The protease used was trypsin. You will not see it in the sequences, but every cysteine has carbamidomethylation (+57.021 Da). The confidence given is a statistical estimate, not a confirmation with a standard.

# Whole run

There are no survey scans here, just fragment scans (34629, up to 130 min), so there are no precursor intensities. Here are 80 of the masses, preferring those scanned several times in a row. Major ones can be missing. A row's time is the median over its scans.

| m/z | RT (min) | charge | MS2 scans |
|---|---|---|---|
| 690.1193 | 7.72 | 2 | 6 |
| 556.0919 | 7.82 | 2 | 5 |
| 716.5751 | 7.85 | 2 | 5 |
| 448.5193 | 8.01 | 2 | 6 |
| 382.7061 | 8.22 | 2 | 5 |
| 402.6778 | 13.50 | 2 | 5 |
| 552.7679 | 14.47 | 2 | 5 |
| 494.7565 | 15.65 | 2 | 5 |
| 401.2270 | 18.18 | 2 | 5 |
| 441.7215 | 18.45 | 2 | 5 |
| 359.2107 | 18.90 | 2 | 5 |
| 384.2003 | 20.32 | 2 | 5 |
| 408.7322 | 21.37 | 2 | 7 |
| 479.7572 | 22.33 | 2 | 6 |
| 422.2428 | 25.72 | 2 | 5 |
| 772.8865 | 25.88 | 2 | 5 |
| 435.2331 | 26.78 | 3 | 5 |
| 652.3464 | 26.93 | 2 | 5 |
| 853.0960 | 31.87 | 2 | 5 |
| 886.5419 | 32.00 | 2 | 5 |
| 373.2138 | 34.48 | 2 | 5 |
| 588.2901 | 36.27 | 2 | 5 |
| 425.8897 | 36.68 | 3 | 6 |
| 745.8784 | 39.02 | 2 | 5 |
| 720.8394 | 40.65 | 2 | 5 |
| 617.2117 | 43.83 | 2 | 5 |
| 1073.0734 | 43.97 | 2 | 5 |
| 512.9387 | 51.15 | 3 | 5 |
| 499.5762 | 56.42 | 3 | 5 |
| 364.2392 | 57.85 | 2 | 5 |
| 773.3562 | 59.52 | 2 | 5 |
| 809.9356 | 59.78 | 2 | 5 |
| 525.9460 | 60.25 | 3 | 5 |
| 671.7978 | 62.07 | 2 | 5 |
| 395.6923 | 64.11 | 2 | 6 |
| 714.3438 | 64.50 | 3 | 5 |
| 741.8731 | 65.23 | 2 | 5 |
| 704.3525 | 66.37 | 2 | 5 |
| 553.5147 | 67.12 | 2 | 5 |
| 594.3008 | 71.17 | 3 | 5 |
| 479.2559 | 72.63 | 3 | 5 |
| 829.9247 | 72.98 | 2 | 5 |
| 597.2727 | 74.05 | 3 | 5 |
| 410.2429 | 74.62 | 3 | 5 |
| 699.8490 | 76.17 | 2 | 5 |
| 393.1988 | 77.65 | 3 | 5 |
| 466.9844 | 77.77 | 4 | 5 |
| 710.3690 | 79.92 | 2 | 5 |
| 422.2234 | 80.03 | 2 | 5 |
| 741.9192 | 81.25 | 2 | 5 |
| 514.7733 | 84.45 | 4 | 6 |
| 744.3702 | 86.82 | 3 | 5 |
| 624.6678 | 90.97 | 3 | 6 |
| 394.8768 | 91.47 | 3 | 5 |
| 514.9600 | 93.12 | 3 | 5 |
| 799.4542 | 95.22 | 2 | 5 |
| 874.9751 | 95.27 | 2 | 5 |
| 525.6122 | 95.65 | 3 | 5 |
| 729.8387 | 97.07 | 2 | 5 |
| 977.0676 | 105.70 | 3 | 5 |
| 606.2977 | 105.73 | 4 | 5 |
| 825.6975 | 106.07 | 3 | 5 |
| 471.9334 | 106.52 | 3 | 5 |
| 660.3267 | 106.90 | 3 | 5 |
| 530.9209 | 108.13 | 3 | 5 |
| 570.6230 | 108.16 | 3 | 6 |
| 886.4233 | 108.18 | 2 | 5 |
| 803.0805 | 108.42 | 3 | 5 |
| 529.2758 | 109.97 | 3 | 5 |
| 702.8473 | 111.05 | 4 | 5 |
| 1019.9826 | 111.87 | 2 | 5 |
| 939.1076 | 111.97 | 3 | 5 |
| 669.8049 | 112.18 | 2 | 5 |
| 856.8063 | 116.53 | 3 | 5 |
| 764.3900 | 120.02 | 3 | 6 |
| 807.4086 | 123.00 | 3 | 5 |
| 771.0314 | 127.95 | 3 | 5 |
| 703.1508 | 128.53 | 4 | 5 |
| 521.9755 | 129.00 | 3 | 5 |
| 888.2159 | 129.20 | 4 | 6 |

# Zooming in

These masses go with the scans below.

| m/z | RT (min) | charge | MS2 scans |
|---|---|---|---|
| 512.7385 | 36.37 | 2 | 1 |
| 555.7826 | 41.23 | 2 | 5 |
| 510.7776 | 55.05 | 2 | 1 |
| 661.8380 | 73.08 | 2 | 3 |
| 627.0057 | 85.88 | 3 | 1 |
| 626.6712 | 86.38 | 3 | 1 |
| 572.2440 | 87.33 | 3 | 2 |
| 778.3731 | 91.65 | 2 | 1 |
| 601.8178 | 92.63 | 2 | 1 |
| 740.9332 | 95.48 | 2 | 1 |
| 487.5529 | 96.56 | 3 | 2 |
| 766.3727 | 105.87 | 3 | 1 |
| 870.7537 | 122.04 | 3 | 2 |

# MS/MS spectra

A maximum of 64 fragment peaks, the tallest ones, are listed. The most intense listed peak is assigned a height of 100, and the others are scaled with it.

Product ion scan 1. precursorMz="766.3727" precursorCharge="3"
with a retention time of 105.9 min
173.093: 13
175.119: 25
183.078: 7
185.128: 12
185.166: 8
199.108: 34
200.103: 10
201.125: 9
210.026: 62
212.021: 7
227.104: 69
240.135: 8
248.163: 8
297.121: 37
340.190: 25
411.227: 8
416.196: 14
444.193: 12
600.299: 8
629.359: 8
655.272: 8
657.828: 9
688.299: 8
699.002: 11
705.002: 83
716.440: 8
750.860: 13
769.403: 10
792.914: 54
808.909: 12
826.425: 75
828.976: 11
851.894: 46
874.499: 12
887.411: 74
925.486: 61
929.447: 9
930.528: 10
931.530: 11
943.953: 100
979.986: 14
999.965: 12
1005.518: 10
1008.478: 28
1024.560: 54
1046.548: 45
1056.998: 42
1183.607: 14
Ion assignments: y(1)+ 175.119 | b(2)+ 185.128 | PEL internal 340.190 | b(4)+ 411.227 | y(12)++ 657.828 | y(20)+++ 705.002 | y(6)+ 716.440 | y(14)++ 750.860 | y(16)++ 851.894 | y(8)+ 874.499 | y(17)++ 887.411 | y(18)++ 943.953 | y(19)-NH3++ 999.965 | y(19)++ 1008.478 | y(10)+ 1046.548 | y(20)++ 1056.998 | y(11)+ 1183.607
Proposed sequence: IAPELASDGEMHGDSALSEVLR (prob. 99%)

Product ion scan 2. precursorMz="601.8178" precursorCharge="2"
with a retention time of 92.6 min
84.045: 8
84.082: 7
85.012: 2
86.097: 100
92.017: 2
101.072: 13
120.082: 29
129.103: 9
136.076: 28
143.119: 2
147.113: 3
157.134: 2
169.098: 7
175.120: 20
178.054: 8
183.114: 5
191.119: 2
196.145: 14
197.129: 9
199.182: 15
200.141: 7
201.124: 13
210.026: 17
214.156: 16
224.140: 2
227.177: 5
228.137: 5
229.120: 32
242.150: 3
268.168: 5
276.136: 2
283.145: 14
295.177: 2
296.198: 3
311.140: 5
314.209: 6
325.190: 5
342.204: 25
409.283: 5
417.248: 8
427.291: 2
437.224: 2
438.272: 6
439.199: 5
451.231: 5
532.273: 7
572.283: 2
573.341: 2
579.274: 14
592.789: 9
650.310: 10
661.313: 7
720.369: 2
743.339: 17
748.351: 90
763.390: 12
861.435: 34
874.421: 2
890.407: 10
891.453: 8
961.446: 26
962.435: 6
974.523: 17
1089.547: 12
Ion assignments: E-H2O immonium 84.045 | L/I immonium 86.097 | y(1)+ 175.120 | LI-CO internal 199.182 | a(2)+ 201.124 | LI internal 227.177 | b(2)+ 229.120 | a(3)+ 314.209 | b(3)+ 342.204 | y(3)+ 417.248 | y(4)+ 532.273 | y(5)+ 661.313 | y(6)+ 748.351 | y(7)+ 861.435 | y(8)+ 974.523 | y(9)+ 1089.547
Proposed sequence: LDLISEDIER (prob. 99%)
Probably co-isolated: QIAFYEFER, charge 2, m/z 601.80; its peaks: b(2)+ 242.150 | y(3)+ 451.231 | y(5)+ 743.339 | y(6)+ 890.407 | y(7)+ 961.446

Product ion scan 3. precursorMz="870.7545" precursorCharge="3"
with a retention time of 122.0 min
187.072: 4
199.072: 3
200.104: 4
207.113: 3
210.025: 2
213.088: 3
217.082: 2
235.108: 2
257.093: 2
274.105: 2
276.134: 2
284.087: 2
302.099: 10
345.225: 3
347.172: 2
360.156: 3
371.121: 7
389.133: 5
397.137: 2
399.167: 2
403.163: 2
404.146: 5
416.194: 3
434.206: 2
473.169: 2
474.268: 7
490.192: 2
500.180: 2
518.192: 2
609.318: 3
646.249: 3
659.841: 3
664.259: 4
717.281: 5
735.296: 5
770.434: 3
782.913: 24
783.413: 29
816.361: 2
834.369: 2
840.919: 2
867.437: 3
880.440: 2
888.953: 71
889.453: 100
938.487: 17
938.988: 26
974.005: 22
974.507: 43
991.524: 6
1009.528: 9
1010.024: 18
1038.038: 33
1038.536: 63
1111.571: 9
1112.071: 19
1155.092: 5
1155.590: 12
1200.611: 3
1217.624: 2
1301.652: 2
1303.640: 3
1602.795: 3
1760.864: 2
Ion assignments: GE internal 187.072 | ES-H2O internal 199.072 | GAA internal 200.104 | SF-CO internal 207.113 | PD internal 213.088 | ES internal 217.082 | SF internal 235.108 | a(3)+ 274.105 | FGA internal 276.134 | b(3)-H2O+ 284.087 | b(3)+ 302.099 | y(3)+ 345.225 | FGAA internal 347.172 | PDF internal 360.156 | b(4)-H2O+ 371.121 | b(4)+ 389.133 | y(4)+ 474.268 | b(5)-H2O+ 518.192 | y(10)++ 609.318 | b(7)-H2O+ 646.249 | y(11)++ 659.841 | b(7)+ 664.259 | b(8)-H2O+ 717.281 | b(8)+ 735.296 | y(13)++ 782.913 | y(13)++ isotope 783.413 | b(9)-H2O+ 816.361 | b(9)+ 834.369 | y(15)-NH3++ 880.440 | y(15)++ 888.953 | y(15)++ isotope 889.453 | y(16)++ 938.487 | y(16)++ isotope 938.988 | y(17)++ 974.005 | y(8)-NH3+ 974.507 | y(8)+ 991.524 | y(18)++ 1009.528 | y(18)++ isotope 1010.024 | y(19)++ 1038.038 | y(19)++ isotope 1038.536 | y(20)++ 1111.571 | y(20)++ isotope 1112.071 | y(21)++ 1155.092 | y(21)++ isotope 1155.590 | y(10)-NH3+ 1200.611 | y(10)+ 1217.624 | y(11)-NH3+ 1301.652
Proposed sequence: DGESFGAAVPDFVTPEFVRDEVAR (prob. 99%)

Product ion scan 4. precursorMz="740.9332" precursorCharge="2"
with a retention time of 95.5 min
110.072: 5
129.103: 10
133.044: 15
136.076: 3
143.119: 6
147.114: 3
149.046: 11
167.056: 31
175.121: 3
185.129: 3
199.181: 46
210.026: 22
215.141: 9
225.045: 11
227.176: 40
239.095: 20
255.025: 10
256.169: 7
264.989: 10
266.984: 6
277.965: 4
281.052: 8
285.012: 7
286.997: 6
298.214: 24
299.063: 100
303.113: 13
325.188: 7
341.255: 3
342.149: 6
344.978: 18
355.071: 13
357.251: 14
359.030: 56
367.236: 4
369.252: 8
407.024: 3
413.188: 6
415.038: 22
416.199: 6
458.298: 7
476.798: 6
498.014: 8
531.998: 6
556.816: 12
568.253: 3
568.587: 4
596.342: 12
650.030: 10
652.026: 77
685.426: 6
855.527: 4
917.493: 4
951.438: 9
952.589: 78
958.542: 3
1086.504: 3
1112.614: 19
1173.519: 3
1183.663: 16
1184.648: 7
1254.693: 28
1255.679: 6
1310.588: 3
Ion assignments: y(1)-H2O+ 129.103 | C(cam) immonium 133.044 | y(1)+ 147.114 | a(2)+ 199.181 | b(2)+ 227.176 | LAA internal 256.169 | b(3)+ 298.214 | AAC internal 303.113 | a(4)+ 341.255 | y(3)+ 357.251 | b(4)+ 369.252 | LAAC internal 416.199 | y(4)+ 458.298 | y(9)++ 476.798 | y(10)++ 556.816 | PGLNLT internal 596.342 | y(6)+ 685.426 | y(8)+ 855.527 | y(9)+ 952.589 | y(10)+ 1112.614 | y(11)+ 1183.663 | y(12)+ 1254.693
Proposed sequence: ILAACPGLNLTPLK (prob. 99%)

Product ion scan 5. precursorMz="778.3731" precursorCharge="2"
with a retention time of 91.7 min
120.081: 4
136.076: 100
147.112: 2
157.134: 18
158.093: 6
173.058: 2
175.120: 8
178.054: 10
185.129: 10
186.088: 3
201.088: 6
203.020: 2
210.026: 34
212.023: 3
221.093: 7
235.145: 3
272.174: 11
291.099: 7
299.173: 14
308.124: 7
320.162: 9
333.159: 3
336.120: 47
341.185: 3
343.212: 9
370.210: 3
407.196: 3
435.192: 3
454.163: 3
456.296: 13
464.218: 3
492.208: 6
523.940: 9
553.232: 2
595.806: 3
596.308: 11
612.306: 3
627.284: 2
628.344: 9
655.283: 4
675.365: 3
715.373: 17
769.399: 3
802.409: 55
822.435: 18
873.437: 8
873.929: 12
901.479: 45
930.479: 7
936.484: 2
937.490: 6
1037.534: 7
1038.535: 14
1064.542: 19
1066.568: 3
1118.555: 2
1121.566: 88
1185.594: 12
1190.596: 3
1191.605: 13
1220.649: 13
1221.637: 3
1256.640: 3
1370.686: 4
Ion assignments: Y immonium 136.076 | y(1)-NH3+ 158.093 | b(2)+ 173.058 | y(1)+ 175.120 | GY internal 221.093 | y(2)+ 272.174 | a(3)+ 308.124 | GYV internal 320.162 | b(3)+ 336.120 | y(3)+ 343.212 | a(4)+ 407.196 | b(4)+ 435.192 | y(4)+ 456.296 | a(5)+ 464.218 | b(5)+ 492.208 | a(6)+ 627.284 | y(6)+ 628.344 | b(6)+ 655.283 | y(7)+ 715.373 | y(8)+ 802.409 | y(9)+ 901.479 | y(10)+ 1064.542 | y(11)+ 1121.566 | y(12)+ 1220.649
Proposed sequence: DGYVGYVSSGDLAPR (prob. 99%)
Probably co-isolated: AINAFTNPLTNSYK, charge 2, m/z 777.40; its peaks: y(1)+ 147.112 | b(2)+ 185.129 | b(3)+ 299.173 | b(4)+ 370.210 | y(5)+ 612.306 | y(7)+ 822.435 | y(8)+ 936.484 | y(9)+ 1037.534

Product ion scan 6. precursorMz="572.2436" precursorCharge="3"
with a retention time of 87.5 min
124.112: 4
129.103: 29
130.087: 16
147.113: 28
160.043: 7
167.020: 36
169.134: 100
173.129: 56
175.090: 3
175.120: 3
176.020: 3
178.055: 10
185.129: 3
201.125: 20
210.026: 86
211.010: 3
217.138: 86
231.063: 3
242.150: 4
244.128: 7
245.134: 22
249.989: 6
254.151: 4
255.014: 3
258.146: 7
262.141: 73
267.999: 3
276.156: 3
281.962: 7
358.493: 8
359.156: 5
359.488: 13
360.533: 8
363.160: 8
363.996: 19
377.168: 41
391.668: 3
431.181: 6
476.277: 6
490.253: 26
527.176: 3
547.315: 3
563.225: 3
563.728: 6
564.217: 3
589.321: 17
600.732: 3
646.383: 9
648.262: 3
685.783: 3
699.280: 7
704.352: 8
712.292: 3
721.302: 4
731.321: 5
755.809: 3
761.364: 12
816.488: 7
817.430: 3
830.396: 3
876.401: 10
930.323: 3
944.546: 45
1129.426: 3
Ion assignments: no ion series assigned
Proposed sequence: unassigned

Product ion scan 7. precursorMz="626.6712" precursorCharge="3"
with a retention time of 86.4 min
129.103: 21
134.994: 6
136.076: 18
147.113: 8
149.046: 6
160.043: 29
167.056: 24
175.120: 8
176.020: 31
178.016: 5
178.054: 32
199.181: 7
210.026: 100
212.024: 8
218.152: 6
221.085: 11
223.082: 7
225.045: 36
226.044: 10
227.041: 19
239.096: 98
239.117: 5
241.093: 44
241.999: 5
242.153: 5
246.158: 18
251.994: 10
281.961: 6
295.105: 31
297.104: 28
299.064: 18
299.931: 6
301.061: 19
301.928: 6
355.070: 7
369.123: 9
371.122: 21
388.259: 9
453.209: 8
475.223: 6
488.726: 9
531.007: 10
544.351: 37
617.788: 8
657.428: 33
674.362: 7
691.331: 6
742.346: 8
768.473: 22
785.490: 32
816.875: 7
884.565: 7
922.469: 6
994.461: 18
Ion assignments: y(1)-H2O+ 129.103 | Y immonium 136.076 | y(1)+ 147.113 | y(2)+ 218.152 | GLA internal 242.153 | y(4)+ 388.259 | b(8)-H2O++ 453.209 | b(9)-H2O++ 488.726 | y(6)+ 544.351 | y(7)+ 657.428 | y(8)-NH3+ 768.473 | y(8)+ 785.490 | y(9)+ 884.565 | b(9)+ 994.461
Proposed sequence: TQEKN[Deamidated]GYTAVQLGVGLAK (prob. 80%); or TQ[Deamidated]EKNGYTAVQLGVGLAK (prob. 10%)

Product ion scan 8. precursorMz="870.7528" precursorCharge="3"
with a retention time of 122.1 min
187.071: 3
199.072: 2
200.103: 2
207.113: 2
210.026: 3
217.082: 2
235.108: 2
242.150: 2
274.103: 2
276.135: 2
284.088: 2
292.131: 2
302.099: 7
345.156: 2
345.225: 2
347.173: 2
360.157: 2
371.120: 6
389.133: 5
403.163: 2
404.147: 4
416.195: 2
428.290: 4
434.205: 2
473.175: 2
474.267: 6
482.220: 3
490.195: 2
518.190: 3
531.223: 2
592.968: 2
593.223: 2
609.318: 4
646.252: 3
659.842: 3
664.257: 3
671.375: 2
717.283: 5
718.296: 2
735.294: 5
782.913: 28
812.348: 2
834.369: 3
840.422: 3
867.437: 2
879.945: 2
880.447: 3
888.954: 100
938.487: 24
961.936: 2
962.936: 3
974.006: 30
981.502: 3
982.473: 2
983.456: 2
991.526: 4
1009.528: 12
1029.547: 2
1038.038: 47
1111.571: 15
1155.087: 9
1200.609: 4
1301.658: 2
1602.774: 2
Same precursor as scan 3 and at about the same time. Shared peaks include that scan's y(13)++, y(15)++, y(16)++, y(17)++, y(18)++, y(19)++, y(20)++ and y(21)++.
Ion assignments: GE internal 187.071 | ES-H2O internal 199.072 | GAA internal 200.103 | SF-CO internal 207.113 | ES internal 217.082 | SF internal 235.108 | AAV internal 242.150 | a(3)+ 274.103 | FGA internal 276.135 | b(3)-H2O+ 284.088 | SFG internal 292.131 | b(3)+ 302.099 | y(3)+ 345.225 | FGAA internal 347.173 | PDF internal 360.157 | b(4)-H2O+ 371.120 | b(4)+ 389.133 | y(4)+ 474.267 | b(5)-H2O+ 518.190 | b(6)+ 593.223 | y(10)++ 609.318 | b(7)-H2O+ 646.252 | y(11)++ 659.842 | b(7)+ 664.257 | b(8)-H2O+ 717.283 | b(8)+ 735.294 | y(13)++ 782.913 | b(9)+ 834.369 | y(14)++ 840.422 | y(15)-H2O++ 879.945 | y(15)-NH3++ 880.447 | y(15)++ 888.954 | y(16)++ 938.487 | y(17)++ 974.006 | y(8)+ 991.526 | y(18)++ 1009.528 | y(19)++ 1038.038 | y(20)++ 1111.571 | y(21)++ 1155.087 | y(10)-NH3+ 1200.609 | y(11)-NH3+ 1301.658
Proposed sequence: DGESFGAAVPDFVTPEFVRDEVAR (prob. 99%)

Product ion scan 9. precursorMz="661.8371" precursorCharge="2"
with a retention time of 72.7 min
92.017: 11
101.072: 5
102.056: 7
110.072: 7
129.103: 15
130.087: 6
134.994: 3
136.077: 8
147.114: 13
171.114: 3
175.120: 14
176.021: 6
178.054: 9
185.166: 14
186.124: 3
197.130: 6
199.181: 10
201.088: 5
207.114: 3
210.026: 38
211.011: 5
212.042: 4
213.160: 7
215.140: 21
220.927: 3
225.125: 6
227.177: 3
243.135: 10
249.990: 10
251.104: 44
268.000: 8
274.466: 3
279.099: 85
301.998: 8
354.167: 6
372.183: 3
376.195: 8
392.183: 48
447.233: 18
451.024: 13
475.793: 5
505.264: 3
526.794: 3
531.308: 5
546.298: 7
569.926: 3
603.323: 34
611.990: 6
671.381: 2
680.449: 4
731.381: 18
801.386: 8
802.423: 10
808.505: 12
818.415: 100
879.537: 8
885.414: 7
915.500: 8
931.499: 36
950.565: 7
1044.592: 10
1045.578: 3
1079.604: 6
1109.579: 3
Ion assignments: Q immonium 101.072 | Y immonium 136.077 | VA internal 171.114 | y(1)+ 175.120 | LI-CO internal 199.181 | LI internal 227.177 | a(2)+ 251.104 | b(2)+ 279.099 | y(3)+ 376.195 | b(3)+ 392.183 | y(4)+ 447.233 | b(4)+ 505.264 | y(5)+ 546.298 | y(6)+ 603.323 | y(7)+ 731.381 | y(8)-NH3+ 801.386 | y(8)+ 818.415 | y(9)+ 931.499 | y(10)+ 1044.592
Proposed sequence: DYLISQGVASNR (prob. 99%)

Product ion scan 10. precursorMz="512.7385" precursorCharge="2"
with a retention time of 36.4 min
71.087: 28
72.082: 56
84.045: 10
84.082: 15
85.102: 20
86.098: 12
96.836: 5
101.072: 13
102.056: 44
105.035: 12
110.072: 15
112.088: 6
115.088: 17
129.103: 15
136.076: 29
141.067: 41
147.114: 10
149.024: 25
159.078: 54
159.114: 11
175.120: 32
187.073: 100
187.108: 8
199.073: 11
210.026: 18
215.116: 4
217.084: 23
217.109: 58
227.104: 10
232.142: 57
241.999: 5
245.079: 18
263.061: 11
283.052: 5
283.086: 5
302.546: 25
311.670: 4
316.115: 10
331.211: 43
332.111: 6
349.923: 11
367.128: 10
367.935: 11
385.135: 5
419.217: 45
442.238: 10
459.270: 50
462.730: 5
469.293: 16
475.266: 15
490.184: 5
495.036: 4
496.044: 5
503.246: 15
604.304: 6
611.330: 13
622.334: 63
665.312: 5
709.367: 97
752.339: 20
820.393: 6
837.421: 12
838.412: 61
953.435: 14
Ion assignments: V immonium 72.082 | E-H2O immonium 84.045 | Q immonium 101.072 | E immonium 102.056 | R-NH3 immonium 112.088 | Y immonium 136.076 | a(2)+ 159.078 | y(1)+ 175.120 | b(2)+ 187.073 | ES-H2O internal 199.073 | y(2)-NH3+ 215.116 | ES internal 217.084 | y(2)+ 232.142 | DE internal 245.079 | y(5)++ 311.670 | b(3)+ 316.115 | y(3)+ 331.211 | DES internal 332.111 | b(4)-H2O+ 385.135 | y(4)+ 459.270 | y(5)+ 622.334 | y(6)+ 709.367 | y(7)-H2O+ 820.393 | y(7)+ 838.412 | y(8)+ 953.435
Proposed sequence: ADESYQVGR (prob. 99%)

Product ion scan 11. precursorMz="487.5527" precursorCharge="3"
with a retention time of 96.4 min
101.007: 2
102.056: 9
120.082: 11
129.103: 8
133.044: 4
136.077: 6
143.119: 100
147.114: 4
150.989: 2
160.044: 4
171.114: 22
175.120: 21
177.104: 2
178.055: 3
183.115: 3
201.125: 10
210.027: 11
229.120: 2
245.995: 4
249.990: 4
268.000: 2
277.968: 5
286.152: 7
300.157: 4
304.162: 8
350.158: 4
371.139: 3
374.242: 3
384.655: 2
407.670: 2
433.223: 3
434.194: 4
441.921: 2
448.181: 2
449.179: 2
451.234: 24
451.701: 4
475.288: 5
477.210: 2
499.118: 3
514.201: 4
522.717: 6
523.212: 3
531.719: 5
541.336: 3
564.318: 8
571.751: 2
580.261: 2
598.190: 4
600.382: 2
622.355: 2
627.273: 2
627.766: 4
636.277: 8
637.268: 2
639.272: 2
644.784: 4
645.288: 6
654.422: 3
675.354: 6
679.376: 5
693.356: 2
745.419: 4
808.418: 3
Ion assignments: no ion series assigned
Proposed sequence: unknown
Part of the spectrum fits: LKEIGLEGFTGAVK, charge 3, m/z 487.95; its peaks: y(1)+ 147.114 | y(4)+ 374.242 | y(5)+ 475.288 | b(5)+ 541.336 | y(6)+ 622.355 | b(6)+ 654.422 | y(7)+ 679.376 | y(8)+ 808.418

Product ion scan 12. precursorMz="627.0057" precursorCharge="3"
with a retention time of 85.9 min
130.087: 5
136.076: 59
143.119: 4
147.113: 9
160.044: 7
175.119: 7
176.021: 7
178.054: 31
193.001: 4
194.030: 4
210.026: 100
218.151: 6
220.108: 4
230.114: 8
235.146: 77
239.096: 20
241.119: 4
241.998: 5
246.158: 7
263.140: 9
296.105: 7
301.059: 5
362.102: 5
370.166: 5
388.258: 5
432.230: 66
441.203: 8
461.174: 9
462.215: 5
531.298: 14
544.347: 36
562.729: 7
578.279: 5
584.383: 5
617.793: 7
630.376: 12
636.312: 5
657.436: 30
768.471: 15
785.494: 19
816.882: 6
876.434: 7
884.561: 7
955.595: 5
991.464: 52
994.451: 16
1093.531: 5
Ion assignments: y(1)-NH3+ 130.087 | Y immonium 136.076 | y(1)+ 147.113 | y(2)+ 218.151 | b(2)+ 230.114 | y(4)+ 388.258 | b(8)++ 462.215 | y(6)+ 544.347 | y(7)+ 657.436 | y(8)-NH3+ 768.471 | y(8)+ 785.494 | y(9)+ 884.561 | y(10)+ 955.595 | b(9)+ 994.451 | b(10)+ 1093.531
Proposed sequence: TQEKN[Deamidated]GYTAVQLGVGLAK as its M+1 isotope (prob. 90%)

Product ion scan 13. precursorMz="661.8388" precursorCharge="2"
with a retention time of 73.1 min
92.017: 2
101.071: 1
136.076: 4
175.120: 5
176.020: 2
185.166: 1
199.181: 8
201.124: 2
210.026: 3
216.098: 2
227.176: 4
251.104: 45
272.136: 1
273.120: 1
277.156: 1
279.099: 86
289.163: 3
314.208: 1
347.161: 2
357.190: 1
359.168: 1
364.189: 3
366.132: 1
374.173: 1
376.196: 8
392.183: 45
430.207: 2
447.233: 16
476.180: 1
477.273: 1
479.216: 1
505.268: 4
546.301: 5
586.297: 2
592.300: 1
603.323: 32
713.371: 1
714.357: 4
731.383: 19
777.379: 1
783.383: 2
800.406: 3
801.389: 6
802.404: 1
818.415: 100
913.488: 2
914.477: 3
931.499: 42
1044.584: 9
The same precursor as scan 9 and at about the same time. The peaks in common include that scan's y(3)+, y(4)+, y(5)+, y(6)+, y(7)+, y(8)+, y(9)+ and y(10)+.
Ion assignments: Q immonium 101.071 | Y immonium 136.076 | y(1)+ 175.120 | LI-CO internal 199.181 | IS internal 201.124 | SQ internal 216.098 | LI internal 227.176 | a(2)+ 251.104 | y(2)-NH3+ 272.136 | SQG internal 273.120 | YL internal 277.156 | b(2)+ 279.099 | y(2)+ 289.163 | LIS internal 314.208 | y(7)-H2O++ 357.190 | y(3)-NH3+ 359.168 | a(3)+ 364.189 | b(3)-H2O+ 374.173 | y(3)+ 376.196 | b(3)+ 392.183 | y(4)-NH3+ 430.207 | y(4)+ 447.233 | a(4)+ 477.273 | b(4)+ 505.268 | y(5)+ 546.301 | y(6)-NH3+ 586.297 | b(5)+ 592.300 | y(6)+ 603.323 | y(7)-H2O+ 713.371 | y(7)-NH3+ 714.357 | y(7)+ 731.383 | b(7)+ 777.379 | y(8)-H2O+ 800.406 | y(8)-NH3+ 801.389 | y(8)+ 818.415 | y(9)-H2O+ 913.488 | y(9)-NH3+ 914.477 | y(9)+ 931.499 | y(10)+ 1044.584
Proposed sequence: DYLISQGVASNR (prob. 99%)

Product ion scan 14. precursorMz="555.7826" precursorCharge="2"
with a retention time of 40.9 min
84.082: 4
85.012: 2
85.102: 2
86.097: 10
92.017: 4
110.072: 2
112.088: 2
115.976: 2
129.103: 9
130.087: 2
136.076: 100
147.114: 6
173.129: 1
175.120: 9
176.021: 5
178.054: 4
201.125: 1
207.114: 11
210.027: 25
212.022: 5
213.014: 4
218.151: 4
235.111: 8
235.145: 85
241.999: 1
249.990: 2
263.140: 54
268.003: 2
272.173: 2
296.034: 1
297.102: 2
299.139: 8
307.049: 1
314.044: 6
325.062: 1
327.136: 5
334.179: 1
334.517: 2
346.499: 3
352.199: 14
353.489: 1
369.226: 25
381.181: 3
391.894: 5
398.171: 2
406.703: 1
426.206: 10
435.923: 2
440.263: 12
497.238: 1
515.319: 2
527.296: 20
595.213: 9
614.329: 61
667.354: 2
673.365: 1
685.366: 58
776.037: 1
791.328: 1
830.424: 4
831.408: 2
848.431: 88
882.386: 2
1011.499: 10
Ion assignments: R-NH3 immonium 112.088 | Y immonium 136.076 | y(1)+ 175.120 | YA-CO internal 207.114 | YA internal 235.111 | a(2)+ 235.145 | b(2)+ 263.140 | y(2)+ 272.173 | YY-CO internal 299.139 | YY internal 327.136 | y(7)-H2O++ 334.179 | y(3)-NH3+ 352.199 | y(3)+ 369.226 | YYA internal 398.171 | b(3)+ 426.206 | y(4)+ 440.263 | b(4)+ 497.238 | y(5)+ 527.296 | y(6)+ 614.329 | y(7)-H2O+ 667.354 | y(7)+ 685.366 | y(8)-H2O+ 830.424 | y(8)-NH3+ 831.408 | y(8)+ 848.431 | y(9)+ 1011.499
Proposed sequence: VYYASSAPPR (prob. 99%)

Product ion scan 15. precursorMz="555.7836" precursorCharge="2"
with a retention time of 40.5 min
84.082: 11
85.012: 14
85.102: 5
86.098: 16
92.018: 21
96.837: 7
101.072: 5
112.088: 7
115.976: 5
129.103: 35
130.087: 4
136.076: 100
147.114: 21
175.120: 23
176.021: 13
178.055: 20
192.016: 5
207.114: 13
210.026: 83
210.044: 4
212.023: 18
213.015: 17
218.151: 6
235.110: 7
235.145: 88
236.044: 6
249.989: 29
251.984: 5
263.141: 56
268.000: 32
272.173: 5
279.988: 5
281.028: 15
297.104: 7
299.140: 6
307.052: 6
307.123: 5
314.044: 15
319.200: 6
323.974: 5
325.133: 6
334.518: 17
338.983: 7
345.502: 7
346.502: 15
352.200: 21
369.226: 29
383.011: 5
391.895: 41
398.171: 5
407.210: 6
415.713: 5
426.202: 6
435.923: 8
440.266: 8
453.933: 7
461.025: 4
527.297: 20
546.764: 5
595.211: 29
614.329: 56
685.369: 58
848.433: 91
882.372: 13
The same precursor as scan 14 and at about the same time. Recurring here: scan 14's y(1)+, y(2)+, y(3)+, y(4)+, y(5)+, y(6)+, y(7)+ and y(8)+.
Ion assignments: R-NH3 immonium 112.088 | Y immonium 136.076 | y(1)+ 175.120 | YA-CO internal 207.114 | YA internal 235.110 | a(2)+ 235.145 | b(2)+ 263.141 | y(2)+ 272.173 | y(3)-NH3+ 352.200 | y(3)+ 369.226 | YYA internal 398.171 | y(8)-H2O++ 415.713 | b(3)+ 426.202 | y(4)+ 440.266 | y(5)+ 527.297 | y(6)+ 614.329 | y(7)+ 685.369 | y(8)+ 848.433
Proposed sequence: VYYASSAPPR (prob. 99%)

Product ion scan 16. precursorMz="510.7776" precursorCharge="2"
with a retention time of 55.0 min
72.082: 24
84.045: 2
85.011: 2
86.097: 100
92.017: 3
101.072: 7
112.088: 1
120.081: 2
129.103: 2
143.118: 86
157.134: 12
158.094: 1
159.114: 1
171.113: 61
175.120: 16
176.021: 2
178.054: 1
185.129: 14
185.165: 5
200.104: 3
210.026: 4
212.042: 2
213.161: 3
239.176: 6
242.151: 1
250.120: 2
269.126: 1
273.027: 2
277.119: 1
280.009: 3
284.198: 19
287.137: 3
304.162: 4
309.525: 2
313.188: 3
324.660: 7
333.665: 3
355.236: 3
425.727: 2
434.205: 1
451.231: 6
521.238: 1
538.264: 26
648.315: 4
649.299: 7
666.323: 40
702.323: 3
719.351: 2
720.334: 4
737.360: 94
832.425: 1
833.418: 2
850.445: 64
Ion assignments: V immonium 72.082 | E-H2O immonium 84.045 | L/I immonium 86.097 | Q immonium 101.072 | R-NH3 immonium 112.088 | F immonium 120.081 | a(2)+ 143.118 | IA-CO internal 157.134 | y(1)-NH3+ 158.094 | b(2)+ 171.113 | y(1)+ 175.120 | IA internal 185.129 | VI-CO internal 185.165 | AQ internal 200.104 | VI internal 213.161 | FE internal 277.119 | b(3)+ 284.198 | y(2)-NH3+ 287.137 | y(2)+ 304.162 | IAQ internal 313.188 | y(5)-H2O++ 324.660 | y(5)++ 333.665 | b(4)+ 355.236 | y(7)++ 425.727 | y(3)-NH3+ 434.205 | y(3)+ 451.231 | y(4)-NH3+ 521.238 | y(4)+ 538.264 | y(5)-H2O+ 648.315 | y(5)-NH3+ 649.299 | y(5)+ 666.323 | y(6)-H2O+ 719.351 | y(6)-NH3+ 720.334 | y(6)+ 737.360 | y(7)-NH3+ 833.418 | y(7)+ 850.445
Proposed sequence: AVIAQSFER (prob. 99%)

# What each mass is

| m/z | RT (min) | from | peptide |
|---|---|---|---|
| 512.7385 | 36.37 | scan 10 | ADESYQVGR |
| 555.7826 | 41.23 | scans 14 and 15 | VYYASSAPPR |
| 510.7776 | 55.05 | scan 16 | AVIAQSFER |
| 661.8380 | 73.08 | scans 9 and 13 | DYLISQGVASNR |
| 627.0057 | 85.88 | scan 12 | TQEKN[Deamidated]GYTAVQLGVGLAK as its M+1 isotope |
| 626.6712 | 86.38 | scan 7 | TQEKN[Deamidated]GYTAVQLGVGLAK (uncertain) |
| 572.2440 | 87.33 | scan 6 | unlabelled |
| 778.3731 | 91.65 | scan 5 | DGYVGYVSSGDLAPR |
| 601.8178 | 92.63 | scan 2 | LDLISEDIER |
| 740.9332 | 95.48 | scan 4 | ILAACPGLNLTPLK |
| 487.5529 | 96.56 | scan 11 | unlabelled |
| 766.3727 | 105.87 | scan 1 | IAPELASDGEMHGDSALSEVLR |
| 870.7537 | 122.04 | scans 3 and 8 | DGESFGAAVPDFVTPEFVRDEVAR |